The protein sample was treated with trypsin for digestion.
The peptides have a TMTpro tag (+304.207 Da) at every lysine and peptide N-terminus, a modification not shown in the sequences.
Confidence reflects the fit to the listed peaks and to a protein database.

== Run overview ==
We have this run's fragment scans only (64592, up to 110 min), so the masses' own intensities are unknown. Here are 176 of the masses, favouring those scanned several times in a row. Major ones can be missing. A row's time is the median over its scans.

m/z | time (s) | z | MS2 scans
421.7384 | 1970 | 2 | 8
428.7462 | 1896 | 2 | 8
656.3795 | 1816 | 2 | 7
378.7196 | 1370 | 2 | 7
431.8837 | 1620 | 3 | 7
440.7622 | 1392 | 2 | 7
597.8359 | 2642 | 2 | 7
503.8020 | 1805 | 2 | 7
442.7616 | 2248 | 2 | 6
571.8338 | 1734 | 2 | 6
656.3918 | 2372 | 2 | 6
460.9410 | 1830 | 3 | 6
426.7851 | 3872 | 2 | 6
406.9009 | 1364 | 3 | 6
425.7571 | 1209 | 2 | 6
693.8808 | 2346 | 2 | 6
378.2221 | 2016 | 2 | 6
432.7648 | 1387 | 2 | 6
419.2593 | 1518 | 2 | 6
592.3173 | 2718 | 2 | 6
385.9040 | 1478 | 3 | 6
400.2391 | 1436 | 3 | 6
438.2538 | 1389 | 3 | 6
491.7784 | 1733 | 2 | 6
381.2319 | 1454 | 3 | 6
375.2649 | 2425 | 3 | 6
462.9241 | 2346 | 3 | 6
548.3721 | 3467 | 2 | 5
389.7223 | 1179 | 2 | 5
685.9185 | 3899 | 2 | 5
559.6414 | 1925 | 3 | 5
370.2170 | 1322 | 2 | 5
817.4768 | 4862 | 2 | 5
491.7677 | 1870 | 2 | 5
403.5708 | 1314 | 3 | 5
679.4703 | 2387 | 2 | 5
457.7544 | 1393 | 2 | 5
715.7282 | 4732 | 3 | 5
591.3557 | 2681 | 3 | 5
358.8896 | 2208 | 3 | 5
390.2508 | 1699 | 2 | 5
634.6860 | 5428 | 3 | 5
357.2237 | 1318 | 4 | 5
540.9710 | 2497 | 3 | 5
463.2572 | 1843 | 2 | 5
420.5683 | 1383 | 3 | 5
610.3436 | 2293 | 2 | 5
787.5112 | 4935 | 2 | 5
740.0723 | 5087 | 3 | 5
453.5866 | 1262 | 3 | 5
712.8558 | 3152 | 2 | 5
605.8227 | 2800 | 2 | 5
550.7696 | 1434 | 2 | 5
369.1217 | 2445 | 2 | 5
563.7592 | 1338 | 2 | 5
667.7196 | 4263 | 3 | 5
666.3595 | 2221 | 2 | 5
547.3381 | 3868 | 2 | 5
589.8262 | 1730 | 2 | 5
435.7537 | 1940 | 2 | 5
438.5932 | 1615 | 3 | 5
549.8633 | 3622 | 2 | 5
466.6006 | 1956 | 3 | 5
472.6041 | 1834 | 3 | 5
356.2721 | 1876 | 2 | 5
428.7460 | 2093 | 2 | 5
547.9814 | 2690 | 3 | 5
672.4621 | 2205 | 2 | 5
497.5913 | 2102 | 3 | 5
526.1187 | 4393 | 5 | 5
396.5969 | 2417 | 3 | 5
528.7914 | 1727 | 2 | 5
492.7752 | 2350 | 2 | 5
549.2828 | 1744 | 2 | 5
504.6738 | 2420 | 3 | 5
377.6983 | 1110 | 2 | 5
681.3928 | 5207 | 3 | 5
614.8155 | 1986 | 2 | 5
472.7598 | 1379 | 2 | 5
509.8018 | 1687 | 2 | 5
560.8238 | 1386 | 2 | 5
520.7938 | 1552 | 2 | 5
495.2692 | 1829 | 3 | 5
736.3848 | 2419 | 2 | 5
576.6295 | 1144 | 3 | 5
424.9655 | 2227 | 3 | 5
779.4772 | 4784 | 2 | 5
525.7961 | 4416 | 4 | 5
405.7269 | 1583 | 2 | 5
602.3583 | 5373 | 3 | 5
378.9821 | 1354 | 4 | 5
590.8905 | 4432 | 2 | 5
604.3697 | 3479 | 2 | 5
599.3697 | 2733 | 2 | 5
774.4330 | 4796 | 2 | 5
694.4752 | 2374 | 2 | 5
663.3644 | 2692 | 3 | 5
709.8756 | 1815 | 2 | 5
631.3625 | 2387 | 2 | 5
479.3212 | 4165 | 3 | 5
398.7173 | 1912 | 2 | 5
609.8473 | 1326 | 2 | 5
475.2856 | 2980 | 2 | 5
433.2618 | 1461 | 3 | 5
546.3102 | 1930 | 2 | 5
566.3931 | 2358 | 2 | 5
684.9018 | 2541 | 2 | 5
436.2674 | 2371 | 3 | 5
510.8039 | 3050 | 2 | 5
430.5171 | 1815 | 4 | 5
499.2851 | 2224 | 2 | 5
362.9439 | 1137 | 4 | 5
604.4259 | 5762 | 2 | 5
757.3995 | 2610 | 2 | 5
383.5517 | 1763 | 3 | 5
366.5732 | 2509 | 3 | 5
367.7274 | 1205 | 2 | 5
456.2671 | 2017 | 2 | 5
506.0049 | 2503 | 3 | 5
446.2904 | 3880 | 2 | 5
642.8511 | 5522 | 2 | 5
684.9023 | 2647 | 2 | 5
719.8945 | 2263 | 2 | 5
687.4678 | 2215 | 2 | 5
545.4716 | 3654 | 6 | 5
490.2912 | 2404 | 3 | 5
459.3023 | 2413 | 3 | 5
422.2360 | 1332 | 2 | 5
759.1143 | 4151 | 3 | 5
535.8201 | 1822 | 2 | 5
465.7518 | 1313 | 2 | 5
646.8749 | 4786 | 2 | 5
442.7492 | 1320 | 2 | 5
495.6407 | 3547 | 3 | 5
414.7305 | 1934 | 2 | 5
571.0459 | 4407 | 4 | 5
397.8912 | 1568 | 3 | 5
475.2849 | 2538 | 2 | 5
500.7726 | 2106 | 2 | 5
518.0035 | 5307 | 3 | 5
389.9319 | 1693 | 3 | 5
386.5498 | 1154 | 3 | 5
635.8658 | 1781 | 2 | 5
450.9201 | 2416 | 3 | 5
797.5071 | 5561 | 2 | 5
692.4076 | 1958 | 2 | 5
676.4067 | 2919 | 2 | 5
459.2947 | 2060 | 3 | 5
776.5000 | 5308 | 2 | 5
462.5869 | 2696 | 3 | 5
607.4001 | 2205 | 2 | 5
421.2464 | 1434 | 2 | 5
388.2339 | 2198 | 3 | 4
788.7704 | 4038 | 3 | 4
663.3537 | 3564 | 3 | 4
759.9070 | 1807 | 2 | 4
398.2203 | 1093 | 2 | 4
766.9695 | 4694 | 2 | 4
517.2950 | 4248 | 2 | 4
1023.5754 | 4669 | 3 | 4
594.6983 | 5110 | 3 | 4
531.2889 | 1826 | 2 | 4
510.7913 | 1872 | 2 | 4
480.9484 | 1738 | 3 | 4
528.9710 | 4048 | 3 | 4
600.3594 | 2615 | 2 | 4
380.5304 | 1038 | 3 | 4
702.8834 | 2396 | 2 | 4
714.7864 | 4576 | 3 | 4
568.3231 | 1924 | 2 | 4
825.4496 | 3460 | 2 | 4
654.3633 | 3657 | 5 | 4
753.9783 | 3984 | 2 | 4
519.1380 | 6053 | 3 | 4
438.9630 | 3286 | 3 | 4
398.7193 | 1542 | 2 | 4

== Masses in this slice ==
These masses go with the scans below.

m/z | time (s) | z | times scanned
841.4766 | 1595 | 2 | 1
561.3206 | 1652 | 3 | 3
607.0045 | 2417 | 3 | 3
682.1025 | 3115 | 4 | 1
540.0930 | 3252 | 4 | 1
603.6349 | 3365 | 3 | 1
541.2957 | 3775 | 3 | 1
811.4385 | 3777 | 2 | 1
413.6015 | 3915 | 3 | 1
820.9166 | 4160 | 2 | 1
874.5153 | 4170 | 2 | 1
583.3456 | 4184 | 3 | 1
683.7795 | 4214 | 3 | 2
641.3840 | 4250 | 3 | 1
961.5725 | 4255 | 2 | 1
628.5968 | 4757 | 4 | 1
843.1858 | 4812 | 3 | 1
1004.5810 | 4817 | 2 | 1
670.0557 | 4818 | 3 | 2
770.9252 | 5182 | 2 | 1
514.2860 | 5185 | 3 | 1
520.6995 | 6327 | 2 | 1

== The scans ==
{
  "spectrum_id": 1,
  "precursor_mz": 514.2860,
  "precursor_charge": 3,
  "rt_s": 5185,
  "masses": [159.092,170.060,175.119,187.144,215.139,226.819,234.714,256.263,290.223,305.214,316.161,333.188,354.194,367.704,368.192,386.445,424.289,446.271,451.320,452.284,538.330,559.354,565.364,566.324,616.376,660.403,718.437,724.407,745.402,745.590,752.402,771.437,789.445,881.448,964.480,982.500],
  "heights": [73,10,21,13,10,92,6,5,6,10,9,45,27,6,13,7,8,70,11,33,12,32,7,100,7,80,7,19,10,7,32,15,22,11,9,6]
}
Explained peaks: y1 at 175.12, y3 at 333.19, y4 at 446.27, y5 at 559.35, y6 at 660.40, y7 at 789.45, b1 at 452.28, b2 at 566.32, b3 at 752.40, b4 at 881.45, b5 at 982.50, y3-NH3 at 316.16, y7-H2O at 771.44, b5-H2O at 964.48, a1 at 424.29, a2 at 538.33, a3 at 724.41, internal-TL-CO at 187.14, internal-TL at 215.14, immonium W at 159.09, whole tag at 305.21
Suggested sequence: FNWETLIASR
Match confidence: high, 99%

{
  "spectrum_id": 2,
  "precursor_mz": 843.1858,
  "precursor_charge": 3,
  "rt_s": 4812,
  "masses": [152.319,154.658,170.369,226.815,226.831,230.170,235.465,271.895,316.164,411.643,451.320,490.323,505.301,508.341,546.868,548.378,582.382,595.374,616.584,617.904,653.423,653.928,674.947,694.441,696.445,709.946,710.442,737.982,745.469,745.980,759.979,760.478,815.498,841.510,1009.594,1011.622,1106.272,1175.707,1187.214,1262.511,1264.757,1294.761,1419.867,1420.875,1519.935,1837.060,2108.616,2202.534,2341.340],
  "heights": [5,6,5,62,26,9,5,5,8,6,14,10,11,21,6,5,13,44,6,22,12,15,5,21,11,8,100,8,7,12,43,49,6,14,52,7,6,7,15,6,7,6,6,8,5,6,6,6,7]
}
Explained peaks: y1 at 451.32, y2 at 508.34, y3 at 595.37, y4 at 694.44, y5 at 841.51, y7 at 1009.59, y7²⁺ at 505.30, b3²⁺ at 490.32, b4²⁺ at 546.87, b5²⁺ at 582.38, b6²⁺ at 617.90, b7²⁺ at 653.42, b8 at 1419.87, b8²⁺ at 710.44, b9²⁺ at 759.98, internal-PAF at 316.16, b7²⁺ 13C at 653.93, b9²⁺ 13C at 760.48, b8 13C at 1420.88
Suggested sequence: EIKIAAANVPAFVSGK
Match confidence: high, 99%

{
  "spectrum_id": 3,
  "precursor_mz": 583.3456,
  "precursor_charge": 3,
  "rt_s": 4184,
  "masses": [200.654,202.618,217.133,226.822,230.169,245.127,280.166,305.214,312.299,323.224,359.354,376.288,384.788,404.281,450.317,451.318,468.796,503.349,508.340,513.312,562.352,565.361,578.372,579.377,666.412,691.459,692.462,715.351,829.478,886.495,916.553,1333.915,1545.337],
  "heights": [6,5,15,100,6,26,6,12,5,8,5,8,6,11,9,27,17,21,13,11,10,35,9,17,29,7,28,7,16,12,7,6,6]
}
Explained peaks: y1 at 451.32, y2 at 508.34, y3 at 565.36, b1 at 404.28, b2 at 503.35, b3 at 666.41, b4 at 829.48, b5 at 886.50, a1 at 376.29, whole tag at 305.21
Suggested sequence: VVYYGPSLGGK
Match confidence: high, 99%

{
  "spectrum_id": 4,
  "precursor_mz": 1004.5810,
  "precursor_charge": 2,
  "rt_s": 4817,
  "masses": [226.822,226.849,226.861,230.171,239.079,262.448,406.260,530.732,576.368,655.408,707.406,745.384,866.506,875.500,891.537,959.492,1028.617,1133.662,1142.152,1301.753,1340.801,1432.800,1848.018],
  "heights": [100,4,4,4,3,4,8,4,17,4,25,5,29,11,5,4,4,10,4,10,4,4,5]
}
Explained peaks: y3 at 655.41, y5 at 866.51, y8 at 1133.66, y10 at 1301.75, y11 at 1432.80, b1 at 406.26, b3 at 576.37, b4 at 707.41, b6 at 875.50
Suggested sequence: TGLMPAPGLPNGFK
Match confidence: fairly high, 90%

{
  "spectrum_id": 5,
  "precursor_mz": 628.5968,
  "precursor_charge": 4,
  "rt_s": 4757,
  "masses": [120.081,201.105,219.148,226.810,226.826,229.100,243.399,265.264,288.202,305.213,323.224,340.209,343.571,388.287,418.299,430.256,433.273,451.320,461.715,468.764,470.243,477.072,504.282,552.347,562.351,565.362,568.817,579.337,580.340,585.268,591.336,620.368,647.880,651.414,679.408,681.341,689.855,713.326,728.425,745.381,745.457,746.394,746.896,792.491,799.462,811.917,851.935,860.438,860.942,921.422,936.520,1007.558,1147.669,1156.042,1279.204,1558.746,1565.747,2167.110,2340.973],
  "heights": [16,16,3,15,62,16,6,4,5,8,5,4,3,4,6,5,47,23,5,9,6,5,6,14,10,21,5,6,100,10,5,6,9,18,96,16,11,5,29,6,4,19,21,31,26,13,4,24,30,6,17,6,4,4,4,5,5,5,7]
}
Explained peaks: y1 at 451.32, y2 at 565.36, y3 at 728.43, y4 at 799.46, y5 at 936.52, y5²⁺ at 468.76, y6 at 1007.56, y6²⁺ at 504.28, y9²⁺ at 689.86, y10²⁺ at 746.39, y11²⁺ at 811.92, y12²⁺ at 860.44, b1 at 433.27, b2 at 580.34, b3 at 679.41, b4 at 792.49, y9-NH3²⁺ at 681.34, y12-NH3²⁺ at 851.94, a2 at 552.35, a3 at 651.41, internal-PM-CO at 201.11, internal-PM at 229.10, internal-PMIQ at 470.24, internal-PMIQD at 585.27, internal-PMIQDQ at 713.33, immonium F at 120.08, whole tag at 305.21, y10²⁺ 13C at 746.90, y12²⁺ 13C at 860.94
Suggested sequence: QFVIPMIQDQAHAYNK
Match confidence: high, 99%

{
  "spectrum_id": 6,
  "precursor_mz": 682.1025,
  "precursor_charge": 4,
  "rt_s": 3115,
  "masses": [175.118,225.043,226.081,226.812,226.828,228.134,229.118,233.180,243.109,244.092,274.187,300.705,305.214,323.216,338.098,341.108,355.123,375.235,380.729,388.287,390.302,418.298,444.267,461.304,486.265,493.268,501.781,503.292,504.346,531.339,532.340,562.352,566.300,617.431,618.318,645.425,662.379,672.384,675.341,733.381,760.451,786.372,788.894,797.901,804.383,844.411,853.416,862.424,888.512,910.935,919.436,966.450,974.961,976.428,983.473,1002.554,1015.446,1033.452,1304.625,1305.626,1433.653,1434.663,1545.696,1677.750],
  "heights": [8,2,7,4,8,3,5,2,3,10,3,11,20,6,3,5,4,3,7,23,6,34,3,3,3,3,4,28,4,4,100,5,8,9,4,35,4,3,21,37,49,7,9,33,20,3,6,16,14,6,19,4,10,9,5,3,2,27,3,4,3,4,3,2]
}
Explained peaks: y1 at 175.12, y2 at 274.19, y3 at 375.24, y4 at 503.29, y5 at 618.32, y6 at 675.34, y7 at 804.38, y9 at 976.43, y10 at 1033.45, y11²⁺ at 733.38, y12²⁺ at 797.90, y13²⁺ at 862.42, y14²⁺ at 919.44, y15²⁺ at 983.47, b1 at 418.30, b2 at 532.34, b3 at 645.43, b4 at 760.45, b5 at 888.51, b6 at 1002.55, y4-NH3 at 486.27, y7-H2O at 786.37, y10-H2O at 1015.45, y12-H2O²⁺ at 788.89, y13-H2O²⁺ at 853.42, y14-NH3²⁺ at 910.94, y15-NH3²⁺ at 974.96, a1 at 390.30, a2 at 504.35, a3 at 617.43, internal-NL at 228.13, internal-LD at 229.12, internal-QN at 243.11, internal-DQ at 244.09, internal-EK at 562.35, internal-KGGD at 662.38, whole tag at 305.21
Suggested sequence: LNLDQNEEKGGDEGDQTVR
Match confidence: high, 99%

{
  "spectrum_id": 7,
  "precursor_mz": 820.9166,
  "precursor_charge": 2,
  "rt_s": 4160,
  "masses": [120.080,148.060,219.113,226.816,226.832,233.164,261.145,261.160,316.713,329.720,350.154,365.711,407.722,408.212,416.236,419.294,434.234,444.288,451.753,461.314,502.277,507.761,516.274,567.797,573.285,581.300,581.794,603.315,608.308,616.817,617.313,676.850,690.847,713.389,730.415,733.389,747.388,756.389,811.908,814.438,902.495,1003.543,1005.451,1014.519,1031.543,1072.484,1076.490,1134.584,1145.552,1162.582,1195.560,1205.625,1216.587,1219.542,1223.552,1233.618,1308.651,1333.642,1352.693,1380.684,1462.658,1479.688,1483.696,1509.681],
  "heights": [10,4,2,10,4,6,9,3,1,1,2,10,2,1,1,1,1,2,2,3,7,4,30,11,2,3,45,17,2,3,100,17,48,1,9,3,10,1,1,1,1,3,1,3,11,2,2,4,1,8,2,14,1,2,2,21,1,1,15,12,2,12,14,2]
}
Explained peaks: y1 at 148.06, y2 at 261.15, y3 at 408.21, b1 at 461.31, b4 at 730.42, b6 at 902.50, b6²⁺ at 451.75, b7 at 1031.54, b7²⁺ at 516.27, b8 at 1162.58, b8²⁺ at 581.79, b9 at 1233.62, b9²⁺ at 617.31, b10 at 1380.68, b10²⁺ at 690.85, b11²⁺ at 747.39, b4-NH3 at 713.39, b5-NH3 at 814.44, b7-NH3 at 1014.52, b7-NH3²⁺ at 507.76, b8-NH3 at 1145.55, b8-NH3²⁺ at 573.29, b9-NH3 at 1216.59, b9-H2O²⁺ at 608.31, a7 at 1003.54, a8 at 1134.58, a9 at 1205.63, a10 at 1352.69, precursor-H2O²⁺ at 811.91, internal-AF at 219.11, internal-FL-CO at 233.16, internal-FL at 261.16, internal-MAF at 350.15, immonium F at 120.08
Suggested sequence: RPGDTAEMAFLE
Match confidence: high, 99%

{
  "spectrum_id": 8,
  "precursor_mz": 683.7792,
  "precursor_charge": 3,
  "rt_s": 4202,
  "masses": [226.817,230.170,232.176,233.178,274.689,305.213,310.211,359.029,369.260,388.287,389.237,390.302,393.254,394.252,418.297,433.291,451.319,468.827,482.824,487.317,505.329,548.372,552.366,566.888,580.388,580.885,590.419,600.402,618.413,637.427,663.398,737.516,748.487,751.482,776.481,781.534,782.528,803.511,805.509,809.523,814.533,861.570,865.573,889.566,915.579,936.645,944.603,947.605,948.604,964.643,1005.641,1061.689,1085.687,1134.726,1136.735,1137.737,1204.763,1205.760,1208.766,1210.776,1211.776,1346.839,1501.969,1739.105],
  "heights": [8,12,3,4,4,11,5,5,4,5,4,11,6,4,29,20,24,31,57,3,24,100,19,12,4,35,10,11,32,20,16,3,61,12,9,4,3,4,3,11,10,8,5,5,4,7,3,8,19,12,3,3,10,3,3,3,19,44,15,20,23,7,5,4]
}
Explained peaks: y1 at 451.32, y2 at 548.37, y2²⁺ at 274.69, y3 at 663.40, y4 at 776.48, y5 at 889.57, y7 at 1085.69, b1 at 737.52, b1²⁺ at 369.26, b3 at 865.57, b3²⁺ at 433.29, b4 at 964.64, b4²⁺ at 482.82, b5 at 1061.69, b6²⁺ at 580.89, b7²⁺ at 637.43, b9 at 1501.97, b9²⁺ at 751.48, a4 at 936.65, internal-PVL at 310.21, whole tag at 305.21
Suggested sequence: KAGVPVLIDPK
Match confidence: high, 99%
Probably mixed in: ISLPVTK (2+), giving b2 at 505.33, y2 at 552.37, b3 at 618.41, y4 at 748.49, b5 at 814.53, y5 at 861.57, b6 at 915.58, y6 at 948.60

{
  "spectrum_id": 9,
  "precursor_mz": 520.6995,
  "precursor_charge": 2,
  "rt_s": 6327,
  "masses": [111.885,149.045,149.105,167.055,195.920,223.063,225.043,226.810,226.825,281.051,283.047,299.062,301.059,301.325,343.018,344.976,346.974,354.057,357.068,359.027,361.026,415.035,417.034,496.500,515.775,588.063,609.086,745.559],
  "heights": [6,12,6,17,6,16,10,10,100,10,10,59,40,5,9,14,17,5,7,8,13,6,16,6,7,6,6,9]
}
Explained peaks: none
Suggested sequence: no reliable match

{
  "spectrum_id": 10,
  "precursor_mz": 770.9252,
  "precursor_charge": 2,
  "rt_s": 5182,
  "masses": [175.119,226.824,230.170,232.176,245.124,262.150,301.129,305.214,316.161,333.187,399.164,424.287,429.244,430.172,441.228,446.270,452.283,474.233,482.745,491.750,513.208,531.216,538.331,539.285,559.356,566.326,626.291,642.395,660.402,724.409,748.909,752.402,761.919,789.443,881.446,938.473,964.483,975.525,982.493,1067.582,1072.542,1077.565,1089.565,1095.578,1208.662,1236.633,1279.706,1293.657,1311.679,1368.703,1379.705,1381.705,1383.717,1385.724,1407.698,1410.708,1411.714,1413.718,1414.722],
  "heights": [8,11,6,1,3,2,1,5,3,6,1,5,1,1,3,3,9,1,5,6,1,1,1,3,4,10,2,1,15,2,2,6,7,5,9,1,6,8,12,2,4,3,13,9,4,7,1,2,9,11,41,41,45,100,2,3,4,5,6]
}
Same neutral mass as scan 1, at another charge and at about the same time. The peaks in common include that scan's b4, b5, y1, y3, y4, y5, y6 and y7.
Explained peaks: y1 at 175.12, y2 at 262.15, y3 at 333.19, y4 at 446.27, y5 at 559.36, y6 at 660.40, y7 at 789.44, y8 at 975.53, y9 at 1089.57, b1 at 452.28, b2 at 566.33, b3 at 752.40, b4 at 881.45, b5 at 982.49, b6 at 1095.58, b7 at 1208.66, b8 at 1279.71, y2-NH3 at 245.12, y3-NH3 at 316.16, y4-NH3 at 429.24, y6-H2O at 642.40, y9-NH3 at 1072.54, b5-H2O at 964.48, b6-H2O at 1077.57, a1 at 424.29, a2 at 538.33, a3 at 724.41, a6 at 1067.58, precursor-H2O²⁺ at 761.92, internal-NWE at 430.17, internal-NWET at 531.22, whole tag at 305.21
Suggested sequence: FNWETLIASR
Match confidence: high, 99%

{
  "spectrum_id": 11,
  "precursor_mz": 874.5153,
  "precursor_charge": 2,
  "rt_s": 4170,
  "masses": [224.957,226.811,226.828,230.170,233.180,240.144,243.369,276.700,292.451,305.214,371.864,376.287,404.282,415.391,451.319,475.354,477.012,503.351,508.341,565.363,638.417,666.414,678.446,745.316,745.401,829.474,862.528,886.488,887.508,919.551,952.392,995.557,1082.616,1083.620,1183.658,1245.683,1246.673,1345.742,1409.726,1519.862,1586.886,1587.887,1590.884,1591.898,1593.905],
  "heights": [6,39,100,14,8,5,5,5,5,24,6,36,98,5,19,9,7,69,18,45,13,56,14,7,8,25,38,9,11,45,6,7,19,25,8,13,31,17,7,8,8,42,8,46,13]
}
The same neutral mass as scan 3, in a different charge state and at about the same time. The peaks in common include scan 3's b1, b2, b3, b4, y1, y2 and y3.
Explained peaks: y1 at 451.32, y2 at 508.34, y3 at 565.36, y4 at 678.45, y6 at 862.53, y7 at 919.55, y8 at 1082.62, y9 at 1245.68, b1 at 404.28, b2 at 503.35, b3 at 666.41, b4 at 829.47, b8 at 1183.66, a1 at 376.29, a2 at 475.35, a3 at 638.42, whole tag at 305.21, y8 13C at 1083.62
Suggested sequence: VVYYGPSLGGK
Match confidence: high, 99%

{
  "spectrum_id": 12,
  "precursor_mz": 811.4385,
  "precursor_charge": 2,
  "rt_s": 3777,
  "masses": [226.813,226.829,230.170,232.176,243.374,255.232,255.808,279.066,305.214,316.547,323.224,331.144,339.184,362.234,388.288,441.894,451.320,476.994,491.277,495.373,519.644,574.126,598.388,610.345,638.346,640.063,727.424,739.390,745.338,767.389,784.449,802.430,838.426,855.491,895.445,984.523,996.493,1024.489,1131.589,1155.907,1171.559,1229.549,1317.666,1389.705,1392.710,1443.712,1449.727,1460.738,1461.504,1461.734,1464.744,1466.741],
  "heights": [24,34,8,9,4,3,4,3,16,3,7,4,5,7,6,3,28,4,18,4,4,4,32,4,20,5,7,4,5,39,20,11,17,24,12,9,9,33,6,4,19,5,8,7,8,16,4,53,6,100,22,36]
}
Explained peaks: y1 at 451.32, y2 at 598.39, y3 at 727.42, y4 at 784.45, y5 at 855.49, y6 at 984.52, y7 at 1131.59, b1 at 362.23, b2 at 491.28, b3 at 638.35, b4 at 767.39, b5 at 838.43, b6 at 895.45, b7 at 1024.49, b8 at 1171.56, a3 at 610.35, a4 at 739.39, a7 at 996.49, precursor-H2O²⁺ at 802.43, whole tag at 305.21
Suggested sequence: GEFEAGEFK
Match confidence: high, 99%

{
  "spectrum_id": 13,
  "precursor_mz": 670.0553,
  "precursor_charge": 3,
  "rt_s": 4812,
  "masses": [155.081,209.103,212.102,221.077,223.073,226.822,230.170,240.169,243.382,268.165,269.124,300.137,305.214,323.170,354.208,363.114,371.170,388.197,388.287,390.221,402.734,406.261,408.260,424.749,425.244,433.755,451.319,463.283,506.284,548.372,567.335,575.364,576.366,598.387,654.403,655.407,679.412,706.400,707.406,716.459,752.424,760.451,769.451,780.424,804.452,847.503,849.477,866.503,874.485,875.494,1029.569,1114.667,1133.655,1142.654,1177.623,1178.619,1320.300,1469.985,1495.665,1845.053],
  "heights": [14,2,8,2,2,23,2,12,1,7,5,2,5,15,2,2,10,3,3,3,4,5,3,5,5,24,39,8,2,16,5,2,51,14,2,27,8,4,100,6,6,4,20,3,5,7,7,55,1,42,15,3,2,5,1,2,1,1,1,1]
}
The same neutral mass as scan 4, at another charge and at about the same time. Recurring here: scan 4's b1, b3, b4, b6, y3, y5 and y8.
Explained peaks: y1 at 451.32, y2 at 598.39, y3 at 655.41, y4 at 769.45, y5 at 866.50, y5²⁺ at 433.76, y8 at 1133.66, y8²⁺ at 567.34, b1 at 406.26, b2 at 463.28, b3 at 576.37, b4 at 707.41, b5 at 804.45, b6 at 875.49, b8 at 1029.57, b9 at 1142.65, y4-NH3 at 752.42, y5-NH3 at 849.48, y5-NH3²⁺ at 425.24, a3 at 548.37, a4 at 679.41, a6 at 847.50, internal-PG at 155.08, internal-PN at 212.10, internal-PGL at 268.17, internal-PNG at 269.12, internal-MPA at 300.14, internal-PAPG at 323.17, whole tag at 305.21
Suggested sequence: TGLMPAPGLPNGFK
Match confidence: high, 99%

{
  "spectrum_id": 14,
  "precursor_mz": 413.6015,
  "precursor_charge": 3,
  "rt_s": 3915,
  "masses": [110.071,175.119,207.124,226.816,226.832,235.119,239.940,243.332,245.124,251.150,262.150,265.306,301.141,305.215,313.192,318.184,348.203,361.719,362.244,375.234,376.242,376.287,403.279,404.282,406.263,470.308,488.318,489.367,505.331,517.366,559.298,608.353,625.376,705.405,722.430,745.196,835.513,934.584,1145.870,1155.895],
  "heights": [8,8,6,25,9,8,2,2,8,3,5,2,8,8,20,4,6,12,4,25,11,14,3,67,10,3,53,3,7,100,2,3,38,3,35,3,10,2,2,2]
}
Explained peaks: y1 at 175.12, y2 at 262.15, y3 at 375.23, y4 at 488.32, y5 at 625.38, y5²⁺ at 313.19, y6 at 722.43, y6²⁺ at 361.72, y7 at 835.51, b1 at 404.28, b2 at 517.37, b4²⁺ at 376.24, y2-NH3 at 245.12, y4-H2O at 470.31, y5-NH3 at 608.35, y6-NH3 at 705.41, a1 at 376.29, a2 at 489.37, internal-PH-CO at 207.12, internal-PH at 235.12, internal-HL at 251.15, internal-LPH at 348.20, immonium H at 110.07, whole tag at 305.22
Suggested sequence: VLPHLLSR
Match confidence: high, 99%

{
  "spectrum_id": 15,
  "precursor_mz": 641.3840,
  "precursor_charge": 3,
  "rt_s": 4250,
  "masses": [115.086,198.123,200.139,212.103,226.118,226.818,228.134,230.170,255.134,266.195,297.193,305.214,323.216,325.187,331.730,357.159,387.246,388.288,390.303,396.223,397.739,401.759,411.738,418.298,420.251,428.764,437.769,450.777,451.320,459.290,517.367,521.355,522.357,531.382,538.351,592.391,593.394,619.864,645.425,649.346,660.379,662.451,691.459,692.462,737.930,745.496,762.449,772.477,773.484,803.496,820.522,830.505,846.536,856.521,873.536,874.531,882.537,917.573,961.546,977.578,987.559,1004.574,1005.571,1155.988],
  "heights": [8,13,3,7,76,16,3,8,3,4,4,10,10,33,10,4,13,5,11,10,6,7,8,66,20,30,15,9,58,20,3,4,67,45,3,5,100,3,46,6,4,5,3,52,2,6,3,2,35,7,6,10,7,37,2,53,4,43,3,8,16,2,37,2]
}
Explained peaks: y1 at 451.32, y2 at 522.36, y3 at 593.39, y4 at 692.46, y5 at 820.52, y6 at 917.57, y6²⁺ at 459.29, b1 at 418.30, b2 at 531.38, b3 at 645.43, b4 at 773.48, b5 at 874.53, b6 at 1005.57, y5-NH3 at 803.50, y6-NH3²⁺ at 450.78, b5-H2O at 856.52, b6-H2O at 987.56, a1 at 390.30, a5 at 846.54, a6 at 977.58, internal-PQ-CO at 198.12, internal-LN-CO at 200.14, internal-PQ at 226.12, internal-LN at 228.13, internal-PQV at 325.19, internal-MPQ at 357.16, internal-PQVA at 396.22, whole tag at 305.21
Suggested sequence: ILNQTMPQVAAK
Match confidence: high, 99%

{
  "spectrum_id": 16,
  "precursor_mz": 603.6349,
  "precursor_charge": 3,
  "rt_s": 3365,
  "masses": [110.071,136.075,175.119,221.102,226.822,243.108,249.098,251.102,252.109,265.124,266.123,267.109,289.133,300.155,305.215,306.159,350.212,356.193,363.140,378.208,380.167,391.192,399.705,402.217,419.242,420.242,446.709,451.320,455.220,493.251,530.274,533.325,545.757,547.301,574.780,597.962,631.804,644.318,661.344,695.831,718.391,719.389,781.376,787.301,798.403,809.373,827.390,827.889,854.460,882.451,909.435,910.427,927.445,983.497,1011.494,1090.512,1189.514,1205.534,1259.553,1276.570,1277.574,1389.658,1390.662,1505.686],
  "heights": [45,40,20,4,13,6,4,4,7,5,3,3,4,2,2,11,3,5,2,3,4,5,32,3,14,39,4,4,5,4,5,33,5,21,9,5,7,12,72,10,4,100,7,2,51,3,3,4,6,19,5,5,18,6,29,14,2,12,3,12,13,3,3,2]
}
Explained peaks: y1 at 175.12, y2 at 306.16, y3 at 419.24, y4 at 547.30, y5 at 661.34, y6 at 798.40, y6²⁺ at 399.71, y7 at 927.45, y8 at 1090.51, y8²⁺ at 545.76, y9 at 1205.53, y10 at 1276.57, y11 at 1389.66, b1 at 420.24, b2 at 533.33, b4 at 719.39, b5 at 882.45, b6 at 1011.49, b7²⁺ at 574.78, b8²⁺ at 631.80, b9 at 1390.66, b9²⁺ at 695.83, y2-NH3 at 289.13, y3-NH3 at 402.22, y4-NH3 at 530.27, y5-NH3 at 644.32, y6-NH3 at 781.38, y6-NH3²⁺ at 391.19, y7-H2O at 909.44, y7-NH3 at 910.43, y7-H2O²⁺ at 455.22, y10-NH3 at 1259.55, b11-NH3²⁺ at 809.37, a5 at 854.46, a6 at 983.50, precursor-NH3³⁺ at 597.96, internal-NQ at 243.11, internal-EH-H2O at 249.10, internal-HN at 252.11, internal-EH at 267.11, internal-IAD at 300.16, internal-NQL at 356.19, internal-HNQ at 380.17, internal-HNQL at 493.25, immonium H at 110.07, immonium Y at 136.08, whole tag at 305.22, y10 13C at 1277.57
Suggested sequence: DIADYEHNQLMR
Match confidence: high, 99%

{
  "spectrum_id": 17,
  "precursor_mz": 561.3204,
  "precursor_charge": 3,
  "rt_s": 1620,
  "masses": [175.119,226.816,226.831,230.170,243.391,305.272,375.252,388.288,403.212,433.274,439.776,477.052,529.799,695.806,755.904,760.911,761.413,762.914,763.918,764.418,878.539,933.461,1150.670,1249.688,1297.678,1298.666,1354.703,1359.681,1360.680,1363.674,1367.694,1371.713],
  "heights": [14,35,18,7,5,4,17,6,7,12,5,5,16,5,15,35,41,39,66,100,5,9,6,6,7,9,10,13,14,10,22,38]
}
Explained peaks: y1 at 175.12, y4²⁺ at 375.25, y5 at 878.54, y5²⁺ at 439.78, y8 at 1249.69, b1 at 433.27, b5 at 933.46
Suggested sequence: QQNEEAAKR
Match confidence: fairly high, 90%

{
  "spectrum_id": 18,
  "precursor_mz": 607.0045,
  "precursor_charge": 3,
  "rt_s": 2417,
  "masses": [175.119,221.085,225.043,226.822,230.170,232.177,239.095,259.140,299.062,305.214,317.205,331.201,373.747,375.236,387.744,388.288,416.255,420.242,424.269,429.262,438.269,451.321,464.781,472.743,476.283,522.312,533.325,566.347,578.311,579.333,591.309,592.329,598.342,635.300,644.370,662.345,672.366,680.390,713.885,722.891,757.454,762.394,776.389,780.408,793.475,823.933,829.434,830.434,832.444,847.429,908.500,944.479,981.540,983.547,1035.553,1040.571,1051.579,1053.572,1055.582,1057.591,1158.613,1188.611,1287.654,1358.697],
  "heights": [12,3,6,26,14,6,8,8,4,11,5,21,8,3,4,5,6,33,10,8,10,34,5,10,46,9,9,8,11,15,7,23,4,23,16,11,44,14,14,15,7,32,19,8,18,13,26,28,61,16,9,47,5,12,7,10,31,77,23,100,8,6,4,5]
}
Explained peaks: y1 at 175.12, y3 at 375.24, y4 at 476.28, y5 at 591.31, y6 at 662.35, y7 at 776.39, y8 at 847.43, y9 at 944.48, y9²⁺ at 472.74, y11 at 1158.61, y12 at 1287.65, y13 at 1358.70, b3²⁺ at 331.20, b4²⁺ at 387.74, b5²⁺ at 438.27, b7²⁺ at 522.31, b8²⁺ at 579.33, b10²⁺ at 672.37, b11²⁺ at 722.89, y2-NH3 at 259.14, b3-NH3 at 644.37, b4-NH3 at 757.45, b5-H2O²⁺ at 429.26, b11-H2O²⁺ at 713.89, whole tag at 305.21
Suggested sequence: RAEITPANADTVTR
Match confidence: high, 99%

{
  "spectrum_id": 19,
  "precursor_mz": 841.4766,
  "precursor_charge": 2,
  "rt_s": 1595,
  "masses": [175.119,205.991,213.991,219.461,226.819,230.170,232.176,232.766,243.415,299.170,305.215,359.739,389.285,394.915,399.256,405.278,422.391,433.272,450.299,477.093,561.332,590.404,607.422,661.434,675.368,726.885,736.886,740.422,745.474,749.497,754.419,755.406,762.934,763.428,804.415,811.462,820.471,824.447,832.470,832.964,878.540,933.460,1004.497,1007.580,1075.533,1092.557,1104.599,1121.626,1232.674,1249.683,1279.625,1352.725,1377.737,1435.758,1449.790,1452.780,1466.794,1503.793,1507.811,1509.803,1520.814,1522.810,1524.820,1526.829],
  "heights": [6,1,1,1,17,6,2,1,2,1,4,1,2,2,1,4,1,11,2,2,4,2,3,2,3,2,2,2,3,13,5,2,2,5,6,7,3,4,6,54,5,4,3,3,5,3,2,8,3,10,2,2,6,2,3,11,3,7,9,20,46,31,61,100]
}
The same neutral mass as scan 17, in a different charge state and at about the same time. Recurring here: scan 17's b1, b5, y1, y5 and y8.
Explained peaks: y1 at 175.12, y2 at 607.42, y4 at 749.50, y5 at 878.54, y6 at 1007.58, y7 at 1121.63, y8 at 1249.68, b1 at 433.27, b2 at 561.33, b3 at 675.37, b4 at 804.42, b5 at 933.46, b6 at 1004.50, b7 at 1075.53, b8²⁺ at 754.42, y3-NH3 at 661.43, y7-NH3 at 1104.60, a1 at 405.28, precursor-H2O²⁺ at 832.47, precursor-NH3²⁺ at 832.96, whole tag at 305.22
Suggested sequence: QQNEEAAKR
Match confidence: high, 99%

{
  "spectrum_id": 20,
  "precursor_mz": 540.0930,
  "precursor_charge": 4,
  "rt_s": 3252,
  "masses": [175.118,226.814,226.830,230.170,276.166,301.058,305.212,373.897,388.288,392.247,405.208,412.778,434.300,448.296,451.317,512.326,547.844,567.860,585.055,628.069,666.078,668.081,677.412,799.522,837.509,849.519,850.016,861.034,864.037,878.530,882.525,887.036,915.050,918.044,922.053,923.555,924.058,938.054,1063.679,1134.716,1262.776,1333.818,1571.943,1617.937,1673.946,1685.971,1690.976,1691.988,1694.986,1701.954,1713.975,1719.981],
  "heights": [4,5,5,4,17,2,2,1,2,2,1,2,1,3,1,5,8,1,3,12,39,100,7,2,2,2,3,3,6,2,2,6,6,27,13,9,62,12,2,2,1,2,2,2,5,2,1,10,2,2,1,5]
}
Explained peaks: y1 at 175.12, y2 at 276.17, y3 at 405.21, y4 at 837.51, y6 at 1063.68, y7 at 1134.72, y7²⁺ at 567.86, y8 at 1262.78, y9 at 1333.82, b1 at 392.25, b2²⁺ at 412.78, b3²⁺ at 448.30, b4²⁺ at 512.33, b5²⁺ at 547.84, b8³⁺ at 585.06, b9³⁺ at 628.07, whole tag at 305.21
Suggested sequence: SKAQALLKETR
Match confidence: high, 99%

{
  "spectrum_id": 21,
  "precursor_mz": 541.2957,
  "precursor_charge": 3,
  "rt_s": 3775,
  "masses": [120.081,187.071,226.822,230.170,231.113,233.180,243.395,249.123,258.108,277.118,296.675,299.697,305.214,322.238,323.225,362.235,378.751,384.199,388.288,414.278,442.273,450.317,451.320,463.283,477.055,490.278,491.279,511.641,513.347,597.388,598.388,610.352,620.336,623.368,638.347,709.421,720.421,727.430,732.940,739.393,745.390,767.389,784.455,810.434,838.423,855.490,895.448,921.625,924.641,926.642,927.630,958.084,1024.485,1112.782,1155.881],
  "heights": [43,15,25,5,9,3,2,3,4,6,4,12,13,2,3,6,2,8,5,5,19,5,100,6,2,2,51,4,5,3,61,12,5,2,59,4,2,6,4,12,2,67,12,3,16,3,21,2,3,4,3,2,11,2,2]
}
The same neutral mass as scan 12, in a different charge state and at about the same time. Shared peaks include scan 12's b5, b6, b7, y1, y2, y3, y4 and y5.
Explained peaks: y1 at 451.32, y2 at 598.39, y2²⁺ at 299.70, y3 at 727.43, y4 at 784.46, y5 at 855.49, b1 at 362.24, b2 at 491.28, b3 at 638.35, b4 at 767.39, b5 at 838.42, b6 at 895.45, b7 at 1024.49, y3-H2O at 709.42, b3-H2O at 620.34, a2 at 463.28, a3 at 610.35, a4 at 739.39, a5 at 810.43, internal-GE at 187.07, internal-EF-CO at 249.12, internal-EAG at 258.11, internal-EF at 277.12, immonium F at 120.08, whole tag at 305.21
Suggested sequence: GEFEAGEFK
Match confidence: high, 99%

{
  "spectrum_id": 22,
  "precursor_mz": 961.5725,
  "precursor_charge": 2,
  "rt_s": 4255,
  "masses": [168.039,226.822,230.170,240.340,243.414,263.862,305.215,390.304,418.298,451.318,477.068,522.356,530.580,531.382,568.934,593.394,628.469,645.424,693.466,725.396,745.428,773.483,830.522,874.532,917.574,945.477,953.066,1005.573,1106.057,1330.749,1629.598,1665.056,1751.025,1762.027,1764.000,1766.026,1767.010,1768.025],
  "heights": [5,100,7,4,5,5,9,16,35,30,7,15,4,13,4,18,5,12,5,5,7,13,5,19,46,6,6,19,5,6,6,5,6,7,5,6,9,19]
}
The same neutral mass as scan 15, in a different charge state and at about the same time. The peaks in common include that scan's b3, b4, b5, b6, y1, y2, y3 and y6.
Explained peaks: y1 at 451.32, y2 at 522.36, y3 at 593.39, y6 at 917.57, b1 at 418.30, b2 at 531.38, b3 at 645.42, b4 at 773.48, b5 at 874.53, b6 at 1005.57, a1 at 390.30, precursor-NH3²⁺ at 953.07, whole tag at 305.22
Suggested sequence: ILNQTMPQVAAK
Match confidence: high, 99%

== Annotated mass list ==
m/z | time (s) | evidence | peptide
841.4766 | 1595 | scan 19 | QQNEEAAKR
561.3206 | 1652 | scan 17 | QQNEEAAKR
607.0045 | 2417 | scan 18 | RAEITPANADTVTR
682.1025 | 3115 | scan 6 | LNLDQNEEKGGDEGDQTVR
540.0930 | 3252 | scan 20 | SKAQALLKETR
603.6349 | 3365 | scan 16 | DIADYEHNQLMR
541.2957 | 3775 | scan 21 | GEFEAGEFK
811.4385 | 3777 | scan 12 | GEFEAGEFK
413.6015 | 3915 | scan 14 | VLPHLLSR
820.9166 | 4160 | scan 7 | RPGDTAEMAFLE
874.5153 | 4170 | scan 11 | VVYYGPSLGGK
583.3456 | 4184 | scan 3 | VVYYGPSLGGK
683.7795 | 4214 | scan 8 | KAGVPVLIDPK
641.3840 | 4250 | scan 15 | ILNQTMPQVAAK
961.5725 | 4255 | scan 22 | ILNQTMPQVAAK
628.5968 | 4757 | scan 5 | QFVIPMIQDQAHAYNK
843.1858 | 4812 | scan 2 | EIKIAAANVPAFVSGK
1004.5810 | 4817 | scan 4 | TGLMPAPGLPNGFK
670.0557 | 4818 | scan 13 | TGLMPAPGLPNGFK
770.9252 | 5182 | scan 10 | FNWETLIASR
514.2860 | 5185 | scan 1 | FNWETLIASR
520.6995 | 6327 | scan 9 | unlabelled